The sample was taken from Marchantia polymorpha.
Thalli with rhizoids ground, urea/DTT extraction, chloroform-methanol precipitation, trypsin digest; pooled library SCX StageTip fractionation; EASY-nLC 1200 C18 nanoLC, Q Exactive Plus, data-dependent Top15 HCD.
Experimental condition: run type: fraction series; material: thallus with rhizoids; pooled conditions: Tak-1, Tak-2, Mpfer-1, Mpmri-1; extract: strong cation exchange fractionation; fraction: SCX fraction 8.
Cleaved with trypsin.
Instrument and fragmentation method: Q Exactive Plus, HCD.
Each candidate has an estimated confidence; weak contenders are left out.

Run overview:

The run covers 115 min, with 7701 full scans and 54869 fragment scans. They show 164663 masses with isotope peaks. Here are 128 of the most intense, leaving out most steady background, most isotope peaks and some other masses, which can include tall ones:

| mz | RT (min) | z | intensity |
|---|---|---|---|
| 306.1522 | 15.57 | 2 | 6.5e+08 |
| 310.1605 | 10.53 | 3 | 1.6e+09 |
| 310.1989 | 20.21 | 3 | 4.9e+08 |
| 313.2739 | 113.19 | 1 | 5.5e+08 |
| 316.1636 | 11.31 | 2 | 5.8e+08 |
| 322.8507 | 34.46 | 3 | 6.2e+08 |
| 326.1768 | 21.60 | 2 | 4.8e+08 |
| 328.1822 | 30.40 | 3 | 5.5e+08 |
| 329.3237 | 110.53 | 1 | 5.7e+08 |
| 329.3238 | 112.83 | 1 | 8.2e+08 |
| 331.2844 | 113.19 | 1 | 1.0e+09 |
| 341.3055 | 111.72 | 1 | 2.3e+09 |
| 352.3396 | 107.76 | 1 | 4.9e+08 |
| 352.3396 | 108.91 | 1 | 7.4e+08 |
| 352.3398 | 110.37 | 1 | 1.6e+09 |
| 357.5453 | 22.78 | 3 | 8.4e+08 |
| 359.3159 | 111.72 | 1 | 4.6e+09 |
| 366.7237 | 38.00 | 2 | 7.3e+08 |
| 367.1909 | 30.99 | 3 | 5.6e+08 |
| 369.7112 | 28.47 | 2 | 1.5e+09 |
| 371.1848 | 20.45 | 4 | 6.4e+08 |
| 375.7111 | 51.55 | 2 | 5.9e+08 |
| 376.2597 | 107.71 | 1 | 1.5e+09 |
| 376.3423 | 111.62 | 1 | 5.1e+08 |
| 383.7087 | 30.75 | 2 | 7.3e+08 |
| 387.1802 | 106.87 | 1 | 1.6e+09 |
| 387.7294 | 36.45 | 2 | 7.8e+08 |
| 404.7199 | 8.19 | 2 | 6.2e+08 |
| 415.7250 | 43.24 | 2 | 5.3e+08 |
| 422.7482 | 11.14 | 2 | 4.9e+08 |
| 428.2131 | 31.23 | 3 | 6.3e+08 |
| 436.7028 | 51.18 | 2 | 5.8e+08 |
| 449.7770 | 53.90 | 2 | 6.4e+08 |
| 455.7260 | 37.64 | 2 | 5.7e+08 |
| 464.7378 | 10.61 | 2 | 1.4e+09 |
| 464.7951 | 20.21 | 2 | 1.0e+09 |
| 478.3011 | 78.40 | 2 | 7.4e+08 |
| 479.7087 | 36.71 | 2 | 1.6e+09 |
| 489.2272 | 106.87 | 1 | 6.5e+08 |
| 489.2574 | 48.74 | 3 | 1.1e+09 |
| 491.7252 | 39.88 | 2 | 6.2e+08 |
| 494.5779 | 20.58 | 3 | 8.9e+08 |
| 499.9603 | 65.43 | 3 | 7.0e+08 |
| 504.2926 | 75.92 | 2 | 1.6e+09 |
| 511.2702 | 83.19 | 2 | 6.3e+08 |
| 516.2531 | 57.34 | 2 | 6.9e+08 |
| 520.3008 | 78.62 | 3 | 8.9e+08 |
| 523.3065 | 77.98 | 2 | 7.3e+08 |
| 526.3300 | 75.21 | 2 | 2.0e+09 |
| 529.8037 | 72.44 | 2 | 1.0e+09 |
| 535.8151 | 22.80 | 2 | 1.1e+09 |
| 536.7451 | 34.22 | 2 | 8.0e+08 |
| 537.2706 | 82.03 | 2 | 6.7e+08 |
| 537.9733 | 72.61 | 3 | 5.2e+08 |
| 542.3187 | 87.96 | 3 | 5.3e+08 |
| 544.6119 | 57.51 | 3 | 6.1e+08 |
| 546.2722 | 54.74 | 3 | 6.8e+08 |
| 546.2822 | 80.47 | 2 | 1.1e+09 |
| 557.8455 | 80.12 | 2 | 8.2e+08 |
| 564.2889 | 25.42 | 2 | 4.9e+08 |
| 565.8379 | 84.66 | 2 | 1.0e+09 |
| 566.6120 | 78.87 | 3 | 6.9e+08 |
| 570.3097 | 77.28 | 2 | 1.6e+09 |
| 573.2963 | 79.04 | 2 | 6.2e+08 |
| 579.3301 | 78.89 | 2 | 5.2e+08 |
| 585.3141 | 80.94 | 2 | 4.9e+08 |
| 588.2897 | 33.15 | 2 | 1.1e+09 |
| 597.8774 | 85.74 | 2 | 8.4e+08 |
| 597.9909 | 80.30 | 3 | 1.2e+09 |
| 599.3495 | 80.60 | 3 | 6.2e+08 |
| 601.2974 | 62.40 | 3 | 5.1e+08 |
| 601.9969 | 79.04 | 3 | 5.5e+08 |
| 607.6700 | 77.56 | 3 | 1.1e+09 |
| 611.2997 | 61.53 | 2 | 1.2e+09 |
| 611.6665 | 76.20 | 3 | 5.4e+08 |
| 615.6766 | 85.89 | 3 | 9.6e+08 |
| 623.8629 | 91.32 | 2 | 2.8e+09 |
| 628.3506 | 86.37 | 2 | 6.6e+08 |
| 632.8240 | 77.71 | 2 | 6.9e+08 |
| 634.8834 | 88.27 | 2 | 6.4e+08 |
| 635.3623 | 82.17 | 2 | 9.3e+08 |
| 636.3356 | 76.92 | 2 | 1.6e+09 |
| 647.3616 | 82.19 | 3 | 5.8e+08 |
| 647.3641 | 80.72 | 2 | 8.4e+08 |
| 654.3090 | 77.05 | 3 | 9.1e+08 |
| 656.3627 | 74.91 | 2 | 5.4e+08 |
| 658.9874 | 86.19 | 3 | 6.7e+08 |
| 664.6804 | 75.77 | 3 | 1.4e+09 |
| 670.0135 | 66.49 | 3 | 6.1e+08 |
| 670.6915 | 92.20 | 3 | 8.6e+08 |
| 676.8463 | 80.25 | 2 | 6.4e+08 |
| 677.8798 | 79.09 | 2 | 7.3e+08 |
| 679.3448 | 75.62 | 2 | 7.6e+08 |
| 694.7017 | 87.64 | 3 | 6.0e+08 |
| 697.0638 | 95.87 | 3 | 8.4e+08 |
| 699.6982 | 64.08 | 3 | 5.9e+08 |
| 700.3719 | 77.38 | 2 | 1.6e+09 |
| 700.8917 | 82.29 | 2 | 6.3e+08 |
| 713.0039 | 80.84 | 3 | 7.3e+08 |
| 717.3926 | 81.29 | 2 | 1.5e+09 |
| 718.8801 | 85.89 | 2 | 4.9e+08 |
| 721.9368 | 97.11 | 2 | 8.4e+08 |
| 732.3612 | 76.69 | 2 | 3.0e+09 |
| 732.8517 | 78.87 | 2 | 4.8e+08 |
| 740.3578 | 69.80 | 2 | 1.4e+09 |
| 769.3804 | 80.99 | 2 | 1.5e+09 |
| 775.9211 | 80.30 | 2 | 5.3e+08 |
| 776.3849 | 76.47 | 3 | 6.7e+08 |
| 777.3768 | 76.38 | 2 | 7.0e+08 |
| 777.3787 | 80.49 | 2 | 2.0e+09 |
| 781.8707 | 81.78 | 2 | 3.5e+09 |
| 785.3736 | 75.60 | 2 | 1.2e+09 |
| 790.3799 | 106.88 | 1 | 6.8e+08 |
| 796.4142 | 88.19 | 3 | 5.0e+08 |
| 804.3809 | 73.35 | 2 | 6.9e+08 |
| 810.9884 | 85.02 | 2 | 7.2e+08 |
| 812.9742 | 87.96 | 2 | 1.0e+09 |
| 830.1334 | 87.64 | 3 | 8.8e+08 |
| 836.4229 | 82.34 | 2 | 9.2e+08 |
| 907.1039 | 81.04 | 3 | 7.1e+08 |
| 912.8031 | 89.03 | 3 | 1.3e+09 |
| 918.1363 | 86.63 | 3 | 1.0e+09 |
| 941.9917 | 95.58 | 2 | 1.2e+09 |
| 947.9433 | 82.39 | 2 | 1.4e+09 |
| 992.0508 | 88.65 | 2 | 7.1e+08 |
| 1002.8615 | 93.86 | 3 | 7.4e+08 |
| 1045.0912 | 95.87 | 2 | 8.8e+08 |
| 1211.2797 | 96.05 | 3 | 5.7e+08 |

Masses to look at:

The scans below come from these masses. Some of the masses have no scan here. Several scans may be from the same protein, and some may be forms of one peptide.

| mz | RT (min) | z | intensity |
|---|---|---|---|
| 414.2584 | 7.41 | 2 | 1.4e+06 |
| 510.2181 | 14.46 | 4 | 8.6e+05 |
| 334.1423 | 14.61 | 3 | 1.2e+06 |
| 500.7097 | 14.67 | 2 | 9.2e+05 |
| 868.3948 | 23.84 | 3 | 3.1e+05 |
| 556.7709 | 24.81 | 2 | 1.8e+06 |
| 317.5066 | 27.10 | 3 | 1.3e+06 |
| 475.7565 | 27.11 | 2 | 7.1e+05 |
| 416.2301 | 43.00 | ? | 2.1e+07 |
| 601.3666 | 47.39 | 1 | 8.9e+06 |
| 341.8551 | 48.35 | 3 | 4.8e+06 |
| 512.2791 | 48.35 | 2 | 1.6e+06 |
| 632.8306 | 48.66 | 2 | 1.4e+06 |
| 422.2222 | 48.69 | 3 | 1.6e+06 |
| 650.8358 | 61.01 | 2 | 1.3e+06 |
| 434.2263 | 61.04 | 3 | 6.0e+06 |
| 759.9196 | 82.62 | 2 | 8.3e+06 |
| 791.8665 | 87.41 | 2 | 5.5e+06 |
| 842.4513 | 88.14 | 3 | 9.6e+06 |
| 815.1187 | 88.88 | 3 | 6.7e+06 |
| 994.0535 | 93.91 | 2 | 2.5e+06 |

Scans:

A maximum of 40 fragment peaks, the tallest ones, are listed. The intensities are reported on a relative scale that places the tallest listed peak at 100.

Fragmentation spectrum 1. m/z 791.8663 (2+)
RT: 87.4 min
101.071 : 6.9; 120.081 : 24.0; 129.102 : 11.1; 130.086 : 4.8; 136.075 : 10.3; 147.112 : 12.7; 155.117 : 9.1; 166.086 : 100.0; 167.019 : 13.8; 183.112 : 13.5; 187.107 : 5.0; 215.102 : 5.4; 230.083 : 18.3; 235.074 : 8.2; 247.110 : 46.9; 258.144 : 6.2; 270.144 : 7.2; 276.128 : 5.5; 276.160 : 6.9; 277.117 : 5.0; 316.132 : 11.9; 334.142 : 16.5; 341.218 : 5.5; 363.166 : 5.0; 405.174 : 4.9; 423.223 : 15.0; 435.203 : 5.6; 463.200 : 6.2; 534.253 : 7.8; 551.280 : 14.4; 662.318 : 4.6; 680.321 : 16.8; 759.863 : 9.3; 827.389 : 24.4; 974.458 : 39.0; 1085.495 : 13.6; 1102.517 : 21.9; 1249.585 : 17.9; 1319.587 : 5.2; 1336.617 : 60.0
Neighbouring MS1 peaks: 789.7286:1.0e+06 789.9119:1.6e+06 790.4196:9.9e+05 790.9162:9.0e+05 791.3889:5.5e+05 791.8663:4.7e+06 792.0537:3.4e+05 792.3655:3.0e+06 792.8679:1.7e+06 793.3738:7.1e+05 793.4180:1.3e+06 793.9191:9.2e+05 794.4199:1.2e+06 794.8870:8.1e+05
Explained peaks:
| m/z | ion |
|---|---|
| 147.112 | y1 |
| 423.223 | y3 |
| 551.280 | y4 |
| 680.321 | y5 |
| 827.389 | y6 |
| 974.458 | y7 |
| 1102.517 | y8 |
| 1249.585 | y9 |
| 1336.617 | y10 |
| 247.110 | b2 |
| 334.142 | b3 |
| 129.102 | y1-H2O |
| 130.086 | y1-NH3 |
| 258.144 | y2-H2O |
| 534.253 | y4-NH3 |
| 662.318 | y5-H2O |
| 1085.495 | y8-NH3 |
| 1319.587 | y10-NH3 |
| 183.112 | b2-CH4SO |
| 270.144 | b3-CH4SO |
| 316.132 | b3-H2O |
| 463.200 | b4-H2O |
| 759.863 | precursor-CH4SO++ |
| 235.074 | M(ox)S internal |
| 277.117 | FE internal |
| 363.166 | SFQ internal |
| 405.174 | FEQ internal |
| 101.071 | imm Q |
| 120.081 | imm F |
What it could be:
1. VM(ox)SFQFFEQFEK (secure)

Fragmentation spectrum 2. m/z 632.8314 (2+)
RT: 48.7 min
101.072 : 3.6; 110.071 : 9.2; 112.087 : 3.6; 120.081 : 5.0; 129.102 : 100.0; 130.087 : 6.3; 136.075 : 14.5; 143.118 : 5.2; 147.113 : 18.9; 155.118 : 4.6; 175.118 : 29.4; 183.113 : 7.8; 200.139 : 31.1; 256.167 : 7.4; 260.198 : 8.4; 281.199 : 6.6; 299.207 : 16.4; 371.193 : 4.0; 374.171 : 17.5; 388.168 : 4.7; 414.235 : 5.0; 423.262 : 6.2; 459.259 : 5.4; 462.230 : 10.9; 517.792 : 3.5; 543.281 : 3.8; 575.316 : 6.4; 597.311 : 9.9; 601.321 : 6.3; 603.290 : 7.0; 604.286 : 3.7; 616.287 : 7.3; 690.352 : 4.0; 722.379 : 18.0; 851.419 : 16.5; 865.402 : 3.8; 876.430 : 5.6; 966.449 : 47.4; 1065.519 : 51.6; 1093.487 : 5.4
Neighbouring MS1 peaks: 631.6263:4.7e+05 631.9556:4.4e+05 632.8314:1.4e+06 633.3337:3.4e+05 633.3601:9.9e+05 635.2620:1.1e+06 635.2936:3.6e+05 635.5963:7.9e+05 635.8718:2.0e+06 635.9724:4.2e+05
Explained peaks:
| m/z | ion |
|---|---|
| 175.118 | y1 |
| 462.230 | y4 |
| 575.316 | y5 |
| 722.379 | y6 |
| 851.419 | y7 |
| 966.449 | y8 |
| 1065.519 | y9 |
| 597.311 | y10++ |
| 200.139 | b2 |
| 299.207 | b3 |
| 414.235 | b4 |
| 543.281 | b5 |
| 690.352 | b6 |
| 183.113 | b2-NH3 |
| 281.199 | b3-H2O |
| 112.087 | imm R-NH3 |
| 120.081 | imm F |
What it could be:
1. AKVDEFITADR (secure)

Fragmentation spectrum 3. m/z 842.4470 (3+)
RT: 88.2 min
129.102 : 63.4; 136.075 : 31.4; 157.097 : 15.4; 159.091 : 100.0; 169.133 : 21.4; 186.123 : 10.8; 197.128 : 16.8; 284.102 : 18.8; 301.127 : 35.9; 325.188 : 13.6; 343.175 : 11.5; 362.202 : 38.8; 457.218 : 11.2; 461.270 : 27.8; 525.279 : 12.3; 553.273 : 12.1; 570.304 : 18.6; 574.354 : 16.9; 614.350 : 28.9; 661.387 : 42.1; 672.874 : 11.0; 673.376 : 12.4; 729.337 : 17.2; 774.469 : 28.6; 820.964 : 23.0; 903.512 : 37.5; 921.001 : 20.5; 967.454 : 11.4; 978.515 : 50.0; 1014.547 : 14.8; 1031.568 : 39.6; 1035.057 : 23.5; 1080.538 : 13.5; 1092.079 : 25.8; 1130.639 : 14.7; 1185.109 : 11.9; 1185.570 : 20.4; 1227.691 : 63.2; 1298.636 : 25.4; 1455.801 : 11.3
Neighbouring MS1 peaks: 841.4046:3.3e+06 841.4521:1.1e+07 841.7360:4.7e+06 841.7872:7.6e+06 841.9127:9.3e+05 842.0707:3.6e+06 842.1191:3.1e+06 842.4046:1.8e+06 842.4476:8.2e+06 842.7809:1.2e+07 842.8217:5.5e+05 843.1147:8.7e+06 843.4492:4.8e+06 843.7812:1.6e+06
Explained peaks:
| m/z | ion |
|---|---|
| 362.202 | y4 |
| 461.270 | y5 |
| 574.354 | y6 |
| 661.387 | y7 |
| 774.469 | y8 |
| 903.512 | y9 |
| 1031.568 | y10 |
| 1130.639 | y11 |
| 1227.691 | y12 |
| 614.350 | y12++ |
| 1455.801 | y14 |
| 820.964 | y16++ |
| 921.001 | y18++ |
| 978.515 | y19++ |
| 1035.057 | y20++ |
| 1092.079 | y21++ |
| 1185.109 | y22++ |
| 157.097 | b2 |
| 343.175 | b3 |
| 457.218 | b4 |
| 570.304 | b5 |
| 1298.636 | b12 |
| 1014.547 | y10-NH3 |
| 553.273 | b5-NH3 |
| 129.102 | a2 |
| 169.133 | PV-CO internal |
| 186.123 | GK internal |
| 197.128 | PV internal |
| 301.127 | WN internal |
| 325.188 | PVQ internal |
| 159.091 | imm W |
What it could be:
1. GVWNLDAEGKDLPVQELSIVGGTK (secure)

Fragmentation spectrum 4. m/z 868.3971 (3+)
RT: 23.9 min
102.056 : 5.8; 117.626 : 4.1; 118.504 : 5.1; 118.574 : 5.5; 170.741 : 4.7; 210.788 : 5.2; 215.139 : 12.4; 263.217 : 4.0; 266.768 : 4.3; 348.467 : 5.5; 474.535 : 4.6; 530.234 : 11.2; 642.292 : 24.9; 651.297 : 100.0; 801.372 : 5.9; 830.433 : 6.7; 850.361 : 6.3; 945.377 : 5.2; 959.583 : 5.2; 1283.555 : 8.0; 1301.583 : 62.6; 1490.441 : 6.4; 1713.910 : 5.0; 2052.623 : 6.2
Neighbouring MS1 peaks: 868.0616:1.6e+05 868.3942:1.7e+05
Explained peaks: nothing assigned
What it could be: no reliable match

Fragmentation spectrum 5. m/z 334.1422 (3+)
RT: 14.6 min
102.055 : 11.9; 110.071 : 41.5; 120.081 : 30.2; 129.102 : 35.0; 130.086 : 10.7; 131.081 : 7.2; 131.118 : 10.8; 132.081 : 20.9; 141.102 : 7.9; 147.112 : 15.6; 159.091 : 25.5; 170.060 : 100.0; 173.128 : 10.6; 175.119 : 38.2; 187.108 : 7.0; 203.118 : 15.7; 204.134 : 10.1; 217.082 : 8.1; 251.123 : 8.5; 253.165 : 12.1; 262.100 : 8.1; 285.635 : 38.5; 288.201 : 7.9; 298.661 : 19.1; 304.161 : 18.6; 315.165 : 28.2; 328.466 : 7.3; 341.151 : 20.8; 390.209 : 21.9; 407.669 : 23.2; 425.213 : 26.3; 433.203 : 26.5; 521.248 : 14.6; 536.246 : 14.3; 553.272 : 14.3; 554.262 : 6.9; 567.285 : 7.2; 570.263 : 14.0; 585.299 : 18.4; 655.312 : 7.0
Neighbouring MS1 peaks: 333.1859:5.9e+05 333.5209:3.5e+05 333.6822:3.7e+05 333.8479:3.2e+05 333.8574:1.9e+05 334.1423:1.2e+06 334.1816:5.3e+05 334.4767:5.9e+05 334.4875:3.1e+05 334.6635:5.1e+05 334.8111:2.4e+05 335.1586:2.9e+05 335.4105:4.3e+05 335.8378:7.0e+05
Explained peaks:
| m/z | ion |
|---|---|
| 175.119 | y1 |
| 304.161 | y2 |
| 433.203 | y3 |
| 570.263 | y4 |
| 285.635 | y4++ |
| 407.669 | y6++ |
| 341.151 | y5-H2O++ |
| 328.466 | precursor-NH3+++ |
| 102.055 | imm E |
| 110.071 | imm H |
| 159.091 | imm W |
What it could be:
1. WDEHEER (secure)

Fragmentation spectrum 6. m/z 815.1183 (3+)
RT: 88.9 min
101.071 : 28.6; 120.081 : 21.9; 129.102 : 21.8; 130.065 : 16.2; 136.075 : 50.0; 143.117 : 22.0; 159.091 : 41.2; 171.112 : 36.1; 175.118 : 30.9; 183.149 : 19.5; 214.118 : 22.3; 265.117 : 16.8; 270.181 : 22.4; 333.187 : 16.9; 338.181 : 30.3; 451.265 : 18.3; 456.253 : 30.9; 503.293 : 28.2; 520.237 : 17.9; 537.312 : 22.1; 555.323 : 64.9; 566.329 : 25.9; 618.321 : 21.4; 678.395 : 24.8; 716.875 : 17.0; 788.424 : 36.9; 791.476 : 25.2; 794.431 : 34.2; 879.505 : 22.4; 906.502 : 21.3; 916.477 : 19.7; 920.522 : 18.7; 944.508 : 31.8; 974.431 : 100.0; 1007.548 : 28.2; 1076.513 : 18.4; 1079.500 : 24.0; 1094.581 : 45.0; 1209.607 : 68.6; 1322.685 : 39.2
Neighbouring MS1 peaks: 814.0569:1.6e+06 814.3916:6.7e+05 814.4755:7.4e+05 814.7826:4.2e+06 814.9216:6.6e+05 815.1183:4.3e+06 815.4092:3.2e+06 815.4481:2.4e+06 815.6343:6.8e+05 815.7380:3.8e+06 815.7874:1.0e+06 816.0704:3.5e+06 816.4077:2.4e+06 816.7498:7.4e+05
Explained peaks:
| m/z | ion |
|---|---|
| 175.118 | y1 |
| 338.181 | y2 |
| 451.265 | y3 |
| 678.395 | y5 |
| 791.476 | y6 |
| 920.522 | y7 |
| 1007.548 | y8 |
| 1094.581 | y9 |
| 1209.607 | y10 |
| 1322.685 | y11 |
| 944.508 | y17++ |
| 214.118 | b2 |
| 456.253 | b4 |
| 555.323 | b5 |
| 879.505 | b9 |
| 716.875 | y12-H2O++ |
| 537.312 | b5-H2O |
| 143.117 | GL-CO internal |
| 171.112 | GL internal |
| 566.329 | PGLGLQ internal |
| 101.071 | imm Q |
| 136.075 | imm Y |
What it could be:
1. VNNKVPGLGLQLDSSELNLLYR at M+1 (secure)

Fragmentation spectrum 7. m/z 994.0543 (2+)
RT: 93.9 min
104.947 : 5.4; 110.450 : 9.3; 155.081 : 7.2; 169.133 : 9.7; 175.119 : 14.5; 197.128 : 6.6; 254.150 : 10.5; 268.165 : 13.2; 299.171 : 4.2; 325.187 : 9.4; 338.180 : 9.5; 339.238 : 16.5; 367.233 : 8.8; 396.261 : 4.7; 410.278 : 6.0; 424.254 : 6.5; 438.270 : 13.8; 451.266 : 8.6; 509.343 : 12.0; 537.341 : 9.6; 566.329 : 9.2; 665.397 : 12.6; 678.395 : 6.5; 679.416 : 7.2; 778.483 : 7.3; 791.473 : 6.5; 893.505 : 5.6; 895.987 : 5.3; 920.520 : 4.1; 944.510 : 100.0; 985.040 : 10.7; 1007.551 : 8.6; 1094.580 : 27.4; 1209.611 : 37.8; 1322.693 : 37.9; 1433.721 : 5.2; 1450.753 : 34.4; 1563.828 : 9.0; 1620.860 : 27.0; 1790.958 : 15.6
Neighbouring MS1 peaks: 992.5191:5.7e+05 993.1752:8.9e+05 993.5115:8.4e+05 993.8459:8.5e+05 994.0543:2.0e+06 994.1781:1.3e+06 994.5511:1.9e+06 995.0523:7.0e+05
Explained peaks:
| m/z | ion |
|---|---|
| 175.119 | y1 |
| 338.180 | y2 |
| 451.266 | y3 |
| 678.395 | y5 |
| 791.473 | y6 |
| 920.520 | y7 |
| 1007.551 | y8 |
| 1094.580 | y9 |
| 1209.611 | y10 |
| 1322.693 | y11 |
| 1450.753 | y12 |
| 1563.828 | y13 |
| 1620.860 | y14 |
| 1790.958 | y16 |
| 895.987 | y16++ |
| 944.510 | y17++ |
| 197.128 | b2 |
| 254.150 | b3 |
| 367.233 | b4 |
| 424.254 | b5 |
| 537.341 | b6 |
| 665.397 | b7 |
| 778.483 | b8 |
| 893.505 | b9 |
| 1433.721 | y12-NH3 |
| 169.133 | a2 |
| 339.238 | a4 |
| 396.261 | a5 |
| 509.343 | a6 |
| 985.040 | precursor-H2O++ |
| 155.081 | PG internal |
| 268.165 | PGL internal |
| 299.171 | GLQ internal |
| 325.187 | PGLG internal |
| 438.270 | PGLGL internal |
| 566.329 | PGLGLQ internal |
What it could be:
1. VPGLGLQLDSSELNLLYR (probable)

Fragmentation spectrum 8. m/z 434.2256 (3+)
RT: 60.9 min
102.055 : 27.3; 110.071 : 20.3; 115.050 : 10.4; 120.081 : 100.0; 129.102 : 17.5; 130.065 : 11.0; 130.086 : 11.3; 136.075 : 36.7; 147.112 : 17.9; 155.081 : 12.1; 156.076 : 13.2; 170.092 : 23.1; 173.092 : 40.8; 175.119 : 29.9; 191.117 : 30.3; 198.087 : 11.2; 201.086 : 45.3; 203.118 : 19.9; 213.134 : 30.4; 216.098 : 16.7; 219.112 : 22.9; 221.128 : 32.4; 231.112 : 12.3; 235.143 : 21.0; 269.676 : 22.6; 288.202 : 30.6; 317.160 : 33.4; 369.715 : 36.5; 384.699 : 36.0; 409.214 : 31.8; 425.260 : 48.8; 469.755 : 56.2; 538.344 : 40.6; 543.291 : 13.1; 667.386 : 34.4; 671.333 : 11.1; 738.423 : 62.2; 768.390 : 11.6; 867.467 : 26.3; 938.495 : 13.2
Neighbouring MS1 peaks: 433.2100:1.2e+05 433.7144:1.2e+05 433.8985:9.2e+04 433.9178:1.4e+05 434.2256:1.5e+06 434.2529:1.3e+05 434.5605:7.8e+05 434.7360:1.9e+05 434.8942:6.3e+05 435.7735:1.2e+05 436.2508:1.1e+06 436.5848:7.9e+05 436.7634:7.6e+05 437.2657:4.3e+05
Explained peaks:
| m/z | ion |
|---|---|
| 175.119 | y1 |
| 288.202 | y2 |
| 425.260 | y3 |
| 213.134 | y3++ |
| 538.344 | y4 |
| 269.676 | y4++ |
| 667.386 | y5 |
| 738.423 | y6 |
| 369.715 | y6++ |
| 867.467 | y7 |
| 938.495 | y8 |
| 469.755 | y8++ |
| 543.291 | y9++ |
| 115.050 | b2 |
| 216.098 | b3 |
| 198.087 | b3-H2O |
| 173.092 | AE-CO internal |
| 191.117 | FA-CO internal |
| 201.086 | AE internal |
| 219.112 | FA internal |
| 102.055 | imm E |
| 110.071 | imm H |
| 120.081 | imm F |
What it could be:
1. GGTFAEAEIHLR (secure)

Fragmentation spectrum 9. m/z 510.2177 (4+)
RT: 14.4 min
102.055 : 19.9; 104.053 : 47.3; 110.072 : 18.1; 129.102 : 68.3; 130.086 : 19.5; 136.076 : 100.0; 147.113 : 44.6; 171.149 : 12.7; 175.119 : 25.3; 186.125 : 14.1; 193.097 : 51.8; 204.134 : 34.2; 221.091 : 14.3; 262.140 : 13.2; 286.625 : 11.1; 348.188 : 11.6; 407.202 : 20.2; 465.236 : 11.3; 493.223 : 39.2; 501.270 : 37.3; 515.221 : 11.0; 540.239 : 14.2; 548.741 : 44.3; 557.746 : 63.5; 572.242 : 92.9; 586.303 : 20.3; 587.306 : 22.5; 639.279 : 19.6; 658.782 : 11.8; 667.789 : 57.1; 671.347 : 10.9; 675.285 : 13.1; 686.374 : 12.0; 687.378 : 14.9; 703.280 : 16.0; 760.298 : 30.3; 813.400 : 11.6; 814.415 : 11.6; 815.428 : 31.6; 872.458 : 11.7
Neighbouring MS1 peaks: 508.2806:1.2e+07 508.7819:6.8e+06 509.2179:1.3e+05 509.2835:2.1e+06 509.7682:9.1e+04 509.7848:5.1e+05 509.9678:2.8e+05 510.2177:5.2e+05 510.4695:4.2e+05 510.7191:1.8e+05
Explained peaks: nothing assigned
What it could be: no peptide assigned

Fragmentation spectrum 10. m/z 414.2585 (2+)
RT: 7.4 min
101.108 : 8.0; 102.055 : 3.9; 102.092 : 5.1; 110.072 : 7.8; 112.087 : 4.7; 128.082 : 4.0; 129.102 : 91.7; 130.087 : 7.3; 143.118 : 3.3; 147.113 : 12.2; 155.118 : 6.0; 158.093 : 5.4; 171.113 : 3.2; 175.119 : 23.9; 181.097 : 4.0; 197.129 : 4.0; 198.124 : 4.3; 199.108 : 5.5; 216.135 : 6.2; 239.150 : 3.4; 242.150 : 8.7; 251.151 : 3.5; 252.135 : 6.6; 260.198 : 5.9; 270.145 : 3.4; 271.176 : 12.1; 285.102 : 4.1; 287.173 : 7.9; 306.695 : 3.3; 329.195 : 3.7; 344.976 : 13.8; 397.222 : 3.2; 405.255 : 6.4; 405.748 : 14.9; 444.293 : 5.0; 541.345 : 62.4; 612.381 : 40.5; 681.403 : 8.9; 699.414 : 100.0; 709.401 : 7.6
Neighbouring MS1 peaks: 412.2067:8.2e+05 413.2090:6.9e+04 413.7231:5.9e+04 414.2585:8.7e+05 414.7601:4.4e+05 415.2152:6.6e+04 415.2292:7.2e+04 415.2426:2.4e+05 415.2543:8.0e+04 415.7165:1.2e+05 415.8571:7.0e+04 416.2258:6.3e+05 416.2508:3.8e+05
Explained peaks:
| m/z | ion |
|---|---|
| 175.119 | y1 |
| 444.293 | y4 |
| 541.345 | y5 |
| 271.176 | y5++ |
| 612.381 | y6 |
| 306.695 | y6++ |
| 699.414 | y7 |
| 216.135 | b2 |
| 287.173 | b3 |
| 242.150 | b5++ |
| 158.093 | y1-NH3 |
| 681.403 | y7-H2O |
| 198.124 | b2-H2O |
| 199.108 | b2-NH3 |
| 270.145 | b3-NH3 |
| 101.108 | a1 |
| 405.255 | precursor-H2O++ |
| 405.748 | precursor-NH3++ |
| 143.118 | VA-CO internal |
| 171.113 | VA internal |
| 197.129 | PV internal |
| 112.087 | imm R-NH3 |
What it could be:
1. KSAPVVAR (secure)

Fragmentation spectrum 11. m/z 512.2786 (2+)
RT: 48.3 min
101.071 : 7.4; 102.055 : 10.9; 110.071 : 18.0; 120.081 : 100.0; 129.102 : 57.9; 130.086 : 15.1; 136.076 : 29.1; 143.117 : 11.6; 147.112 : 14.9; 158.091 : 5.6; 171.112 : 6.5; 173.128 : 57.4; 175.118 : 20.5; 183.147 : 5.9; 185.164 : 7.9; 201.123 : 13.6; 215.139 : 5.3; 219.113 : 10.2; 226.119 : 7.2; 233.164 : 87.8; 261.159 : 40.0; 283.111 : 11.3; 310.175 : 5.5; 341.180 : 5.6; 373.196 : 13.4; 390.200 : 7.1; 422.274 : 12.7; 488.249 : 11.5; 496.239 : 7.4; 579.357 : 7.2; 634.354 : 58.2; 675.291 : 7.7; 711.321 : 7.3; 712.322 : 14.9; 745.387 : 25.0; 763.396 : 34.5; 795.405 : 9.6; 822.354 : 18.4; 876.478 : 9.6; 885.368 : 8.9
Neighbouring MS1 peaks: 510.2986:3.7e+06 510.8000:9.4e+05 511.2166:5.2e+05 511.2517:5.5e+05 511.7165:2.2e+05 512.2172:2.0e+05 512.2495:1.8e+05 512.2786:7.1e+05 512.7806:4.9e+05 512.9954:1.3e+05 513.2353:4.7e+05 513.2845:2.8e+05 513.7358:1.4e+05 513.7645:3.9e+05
Explained peaks:
| m/z | ion |
|---|---|
| 147.112 | y1 |
| 422.274 | y3 |
| 634.354 | y5 |
| 763.396 | y6 |
| 876.478 | y7 |
| 261.159 | b2 |
| 390.200 | b3 |
| 129.102 | y1-H2O |
| 130.086 | y1-NH3 |
| 745.387 | y6-H2O |
| 373.196 | y6-H2O++ |
| 233.164 | a2 |
| 341.180 | PDK internal |
| 488.249 | PDKF internal |
| 102.055 | imm E |
| 120.081 | imm F |
What it could be:
1. FLEPDKFK (secure)

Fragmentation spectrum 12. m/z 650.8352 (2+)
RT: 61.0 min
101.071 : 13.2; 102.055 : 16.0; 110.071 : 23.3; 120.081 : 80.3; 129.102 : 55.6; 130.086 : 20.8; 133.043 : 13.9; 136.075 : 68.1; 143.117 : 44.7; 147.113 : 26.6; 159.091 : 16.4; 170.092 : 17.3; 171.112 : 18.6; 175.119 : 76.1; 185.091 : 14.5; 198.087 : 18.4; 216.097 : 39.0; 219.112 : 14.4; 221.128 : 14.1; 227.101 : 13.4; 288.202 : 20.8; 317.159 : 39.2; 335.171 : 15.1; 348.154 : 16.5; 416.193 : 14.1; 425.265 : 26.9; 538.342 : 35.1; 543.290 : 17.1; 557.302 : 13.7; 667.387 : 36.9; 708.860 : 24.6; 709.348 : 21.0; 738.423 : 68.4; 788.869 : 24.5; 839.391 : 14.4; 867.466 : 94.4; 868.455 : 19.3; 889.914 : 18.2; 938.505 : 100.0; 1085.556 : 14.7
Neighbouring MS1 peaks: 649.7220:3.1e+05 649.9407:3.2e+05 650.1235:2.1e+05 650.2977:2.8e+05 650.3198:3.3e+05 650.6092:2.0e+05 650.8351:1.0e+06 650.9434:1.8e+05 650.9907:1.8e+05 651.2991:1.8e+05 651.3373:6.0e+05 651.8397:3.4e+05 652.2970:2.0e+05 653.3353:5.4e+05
Same neutral mass as scan 8, in a different charge state and at about the same time. Shared peaks include scan 8's y2, y3, y4, y5, y6, y7, y8 and y9++.
Explained peaks:
| m/z | ion |
|---|---|
| 175.119 | y1 |
| 288.202 | y2 |
| 425.265 | y3 |
| 538.342 | y4 |
| 667.387 | y5 |
| 738.423 | y6 |
| 867.466 | y7 |
| 938.505 | y8 |
| 543.290 | y9++ |
| 216.097 | b3 |
| 198.087 | b3-H2O |
| 416.193 | b5-H2O |
| 219.112 | FA internal |
| 348.154 | FAE internal |
| 102.055 | imm E |
| 110.071 | imm H |
| 120.081 | imm F |
What it could be:
1. GGTFAEAEIHLR (secure)

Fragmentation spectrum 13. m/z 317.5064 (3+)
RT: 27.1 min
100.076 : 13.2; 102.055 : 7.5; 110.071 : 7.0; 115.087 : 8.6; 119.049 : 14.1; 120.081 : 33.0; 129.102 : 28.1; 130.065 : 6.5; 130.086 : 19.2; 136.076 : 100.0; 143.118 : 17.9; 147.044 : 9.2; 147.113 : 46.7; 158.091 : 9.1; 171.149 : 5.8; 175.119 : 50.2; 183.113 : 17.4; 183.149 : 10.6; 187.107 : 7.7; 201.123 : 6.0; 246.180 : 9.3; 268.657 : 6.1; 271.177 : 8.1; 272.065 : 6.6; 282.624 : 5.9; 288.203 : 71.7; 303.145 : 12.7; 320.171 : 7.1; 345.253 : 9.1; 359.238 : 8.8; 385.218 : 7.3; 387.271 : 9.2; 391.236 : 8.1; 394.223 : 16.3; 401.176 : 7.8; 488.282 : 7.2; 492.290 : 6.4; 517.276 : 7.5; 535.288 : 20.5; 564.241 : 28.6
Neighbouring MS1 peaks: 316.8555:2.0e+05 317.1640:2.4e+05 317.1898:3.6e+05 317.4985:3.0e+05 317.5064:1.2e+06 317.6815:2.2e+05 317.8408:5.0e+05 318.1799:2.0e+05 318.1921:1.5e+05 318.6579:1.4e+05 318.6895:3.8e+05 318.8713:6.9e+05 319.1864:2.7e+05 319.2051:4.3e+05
Explained peaks:
| m/z | ion |
|---|---|
| 175.119 | y1 |
| 288.203 | y2 |
| 387.271 | y3 |
| 394.223 | y6++ |
| 320.171 | b2 |
| 564.241 | b4 |
| 282.624 | b4++ |
| 158.091 | y1-NH3 |
| 271.177 | y2-NH3 |
| 385.218 | y6-H2O++ |
| 303.145 | b2-NH3 |
| 401.176 | RED internal |
| 102.055 | imm E |
| 136.076 | imm Y |
What it could be:
1. YREDVLR (secure)

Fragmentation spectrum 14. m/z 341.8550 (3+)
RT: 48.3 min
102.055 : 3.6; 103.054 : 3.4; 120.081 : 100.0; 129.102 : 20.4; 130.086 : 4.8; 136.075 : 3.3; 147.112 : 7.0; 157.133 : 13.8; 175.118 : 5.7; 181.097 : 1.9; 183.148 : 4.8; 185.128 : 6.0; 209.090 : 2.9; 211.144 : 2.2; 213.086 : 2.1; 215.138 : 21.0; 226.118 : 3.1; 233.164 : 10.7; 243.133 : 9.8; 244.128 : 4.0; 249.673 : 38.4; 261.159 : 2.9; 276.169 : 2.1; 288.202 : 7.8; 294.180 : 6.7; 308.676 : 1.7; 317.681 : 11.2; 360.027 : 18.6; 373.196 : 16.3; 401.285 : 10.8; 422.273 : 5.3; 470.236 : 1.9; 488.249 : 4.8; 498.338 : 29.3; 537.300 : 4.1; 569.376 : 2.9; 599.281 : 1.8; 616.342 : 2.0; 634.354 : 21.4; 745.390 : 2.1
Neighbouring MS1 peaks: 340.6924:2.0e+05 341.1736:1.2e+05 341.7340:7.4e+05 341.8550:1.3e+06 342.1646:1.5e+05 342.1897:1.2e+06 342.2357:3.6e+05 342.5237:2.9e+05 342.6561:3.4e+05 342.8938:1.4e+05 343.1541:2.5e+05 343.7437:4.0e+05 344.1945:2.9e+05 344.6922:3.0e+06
Same neutral mass as scan 11, at another charge and at about the same time. Shared peaks include scan 11's b2, y1, y3 and y5.
Explained peaks:
| m/z | ion |
|---|---|
| 147.112 | y1 |
| 294.180 | y2 |
| 422.273 | y3 |
| 537.300 | y4 |
| 634.354 | y5 |
| 317.681 | y5++ |
| 261.159 | b2 |
| 129.102 | y1-H2O |
| 130.086 | y1-NH3 |
| 276.169 | y2-H2O |
| 616.342 | y5-H2O |
| 308.676 | y5-H2O++ |
| 745.390 | y6-H2O |
| 373.196 | y6-H2O++ |
| 233.164 | a2 |
| 213.086 | PD internal |
| 215.138 | LE-CO internal |
| 243.133 | LE internal |
| 244.128 | DK internal |
| 488.249 | PDKF internal |
| 102.055 | imm E |
| 120.081 | imm F |
What it could be:
1. FLEPDKFK (secure)

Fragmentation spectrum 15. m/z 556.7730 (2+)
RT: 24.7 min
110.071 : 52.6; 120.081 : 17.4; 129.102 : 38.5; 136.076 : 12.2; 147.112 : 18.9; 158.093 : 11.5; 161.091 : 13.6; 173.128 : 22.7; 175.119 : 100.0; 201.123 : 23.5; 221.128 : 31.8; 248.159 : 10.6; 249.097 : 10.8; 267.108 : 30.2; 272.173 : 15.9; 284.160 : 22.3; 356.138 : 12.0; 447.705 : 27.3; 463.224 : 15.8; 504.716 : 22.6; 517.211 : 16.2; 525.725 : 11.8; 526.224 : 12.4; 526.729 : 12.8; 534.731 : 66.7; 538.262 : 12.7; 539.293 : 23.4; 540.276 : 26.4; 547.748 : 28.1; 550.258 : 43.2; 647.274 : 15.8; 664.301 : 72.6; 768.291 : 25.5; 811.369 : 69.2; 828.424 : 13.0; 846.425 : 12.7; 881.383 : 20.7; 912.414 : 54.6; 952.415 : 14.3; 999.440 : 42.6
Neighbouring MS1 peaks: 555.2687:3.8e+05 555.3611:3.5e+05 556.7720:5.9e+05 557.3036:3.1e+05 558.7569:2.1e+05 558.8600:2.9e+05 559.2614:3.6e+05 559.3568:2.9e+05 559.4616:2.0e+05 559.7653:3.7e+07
Explained peaks:
| m/z | ion |
|---|---|
| 175.119 | y1 |
| 463.224 | y4 |
| 550.258 | y5 |
| 664.301 | y6 |
| 811.369 | y7 |
| 912.414 | y8 |
| 999.440 | y9 |
| 201.123 | b2 |
| 158.093 | y1-NH3 |
| 647.274 | y6-NH3 |
| 447.705 | y8-H2O++ |
| 284.160 | b3-H2O |
| 173.128 | a2 |
| 120.081 | imm F |
What it could be:
1. LSTFNSNSSR (secure)

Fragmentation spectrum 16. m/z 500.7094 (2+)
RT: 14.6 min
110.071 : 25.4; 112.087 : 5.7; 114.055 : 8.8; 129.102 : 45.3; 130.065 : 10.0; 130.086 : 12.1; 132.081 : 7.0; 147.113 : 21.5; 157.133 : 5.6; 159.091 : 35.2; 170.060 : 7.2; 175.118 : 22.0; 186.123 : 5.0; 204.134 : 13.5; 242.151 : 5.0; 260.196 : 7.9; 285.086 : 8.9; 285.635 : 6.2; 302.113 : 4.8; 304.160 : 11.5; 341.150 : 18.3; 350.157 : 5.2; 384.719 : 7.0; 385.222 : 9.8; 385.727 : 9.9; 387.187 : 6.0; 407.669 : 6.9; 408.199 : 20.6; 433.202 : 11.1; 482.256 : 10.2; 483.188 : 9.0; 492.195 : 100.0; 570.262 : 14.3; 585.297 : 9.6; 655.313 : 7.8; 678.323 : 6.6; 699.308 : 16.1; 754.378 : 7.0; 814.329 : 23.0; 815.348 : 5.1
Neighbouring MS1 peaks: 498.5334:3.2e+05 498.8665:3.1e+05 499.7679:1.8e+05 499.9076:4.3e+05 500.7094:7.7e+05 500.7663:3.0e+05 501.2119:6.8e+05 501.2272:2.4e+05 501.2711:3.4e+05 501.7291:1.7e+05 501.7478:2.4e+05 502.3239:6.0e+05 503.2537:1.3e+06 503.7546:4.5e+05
Same neutral mass as scan 5, in a different charge state and at about the same time. Shared peaks include scan 5's y1, y2, y3, y4, y4++ and y6++.
Explained peaks:
| m/z | ion |
|---|---|
| 175.118 | y1 |
| 304.160 | y2 |
| 433.202 | y3 |
| 570.262 | y4 |
| 285.635 | y4++ |
| 699.308 | y5 |
| 350.157 | y5++ |
| 814.329 | y6 |
| 407.669 | y6++ |
| 302.113 | b2 |
| 341.150 | y5-H2O++ |
| 492.195 | precursor-NH3++ |
| 110.071 | imm H |
| 112.087 | imm R-NH3 |
| 159.091 | imm W |
What it could be:
1. WDEHEER (secure)

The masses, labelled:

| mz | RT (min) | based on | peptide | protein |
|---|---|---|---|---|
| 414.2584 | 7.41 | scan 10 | KSAPVVAR | RRM domain-containing protein (A0AAF6API9) |
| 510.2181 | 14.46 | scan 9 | unknown | - |
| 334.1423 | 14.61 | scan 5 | WDEHEER | RRM domain-containing protein (A0AAF6API9) |
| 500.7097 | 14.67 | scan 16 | WDEHEER | RRM domain-containing protein (A0AAF6API9) |
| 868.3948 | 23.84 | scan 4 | unknown | - |
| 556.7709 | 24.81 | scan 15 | LSTFNSNSSR | C-terminal processing peptidase (A0AAF6BQM9) |
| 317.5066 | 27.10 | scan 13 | YREDVLR | C-terminal processing peptidase (A0AAF6BQM9) |
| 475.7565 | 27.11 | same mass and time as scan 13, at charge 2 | YREDVLR | C-terminal processing peptidase (A0AAF6BQM9) |
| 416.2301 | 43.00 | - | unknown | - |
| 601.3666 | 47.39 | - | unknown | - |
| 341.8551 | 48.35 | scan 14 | FLEPDKFK | C-terminal processing peptidase (A0AAF6BQM9) |
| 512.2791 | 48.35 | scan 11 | FLEPDKFK | C-terminal processing peptidase (A0AAF6BQM9) |
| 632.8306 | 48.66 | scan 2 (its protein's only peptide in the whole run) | AKVDEFITADR | Peroxidase (A0A176W6U4) (rests on one peptide) |
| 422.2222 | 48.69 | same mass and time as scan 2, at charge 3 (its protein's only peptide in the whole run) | AKVDEFITADR | Peroxidase (A0A176W6U4) (rests on one peptide) |
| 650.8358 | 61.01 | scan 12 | GGTFAEAEIHLR | Dirigent protein (A0A176WBA8) |
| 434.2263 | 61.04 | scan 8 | GGTFAEAEIHLR | Dirigent protein (A0A176WBA8) |
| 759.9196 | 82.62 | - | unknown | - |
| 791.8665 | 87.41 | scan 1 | VM(ox)SFQFFEQFEK | Dirigent protein (A0A176WBA8) |
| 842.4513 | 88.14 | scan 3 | GVWNLDAEGKDLPVQELSIVGGTK | Dirigent protein (A0A176WBA8) |
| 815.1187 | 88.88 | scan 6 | VNNKVPGLGLQLDSSELNLLYR at M+1 | Glucose-6-phosphate 1-dehydrogenase (A0AAF6C188) |
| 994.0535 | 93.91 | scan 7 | VPGLGLQLDSSELNLLYR | Glucose-6-phosphate 1-dehydrogenase (A0AAF6C188) |

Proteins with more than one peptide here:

- Scans 1, 3, 8 and 12: 3 peptides of Dirigent protein (AXG93_4831s1480, A0A176WBA8). These scans cover residues 30-41 and 107-142 of its 248 residues.
- Scans 5, 10 and 16: 2 peptides of RRM domain-containing protein (Mp_1g12870, A0AAF6API9). These scans cover residues 10-16 and 152-159 of its 543 residues.
- Scans 6 and 7: 2 peptides of Glucose-6-phosphate 1-dehydrogenase (Mp_7g18890, A0AAF6C188). These scans cover residues 555-576 of its 656 residues.
- Scans 11, 13, 14 and 15: 3 peptides of C-terminal processing peptidase (Mp_6g10620, A0AAF6BQM9). These scans cover residues 177-183, 211-218 and 347-356 of its 534 residues.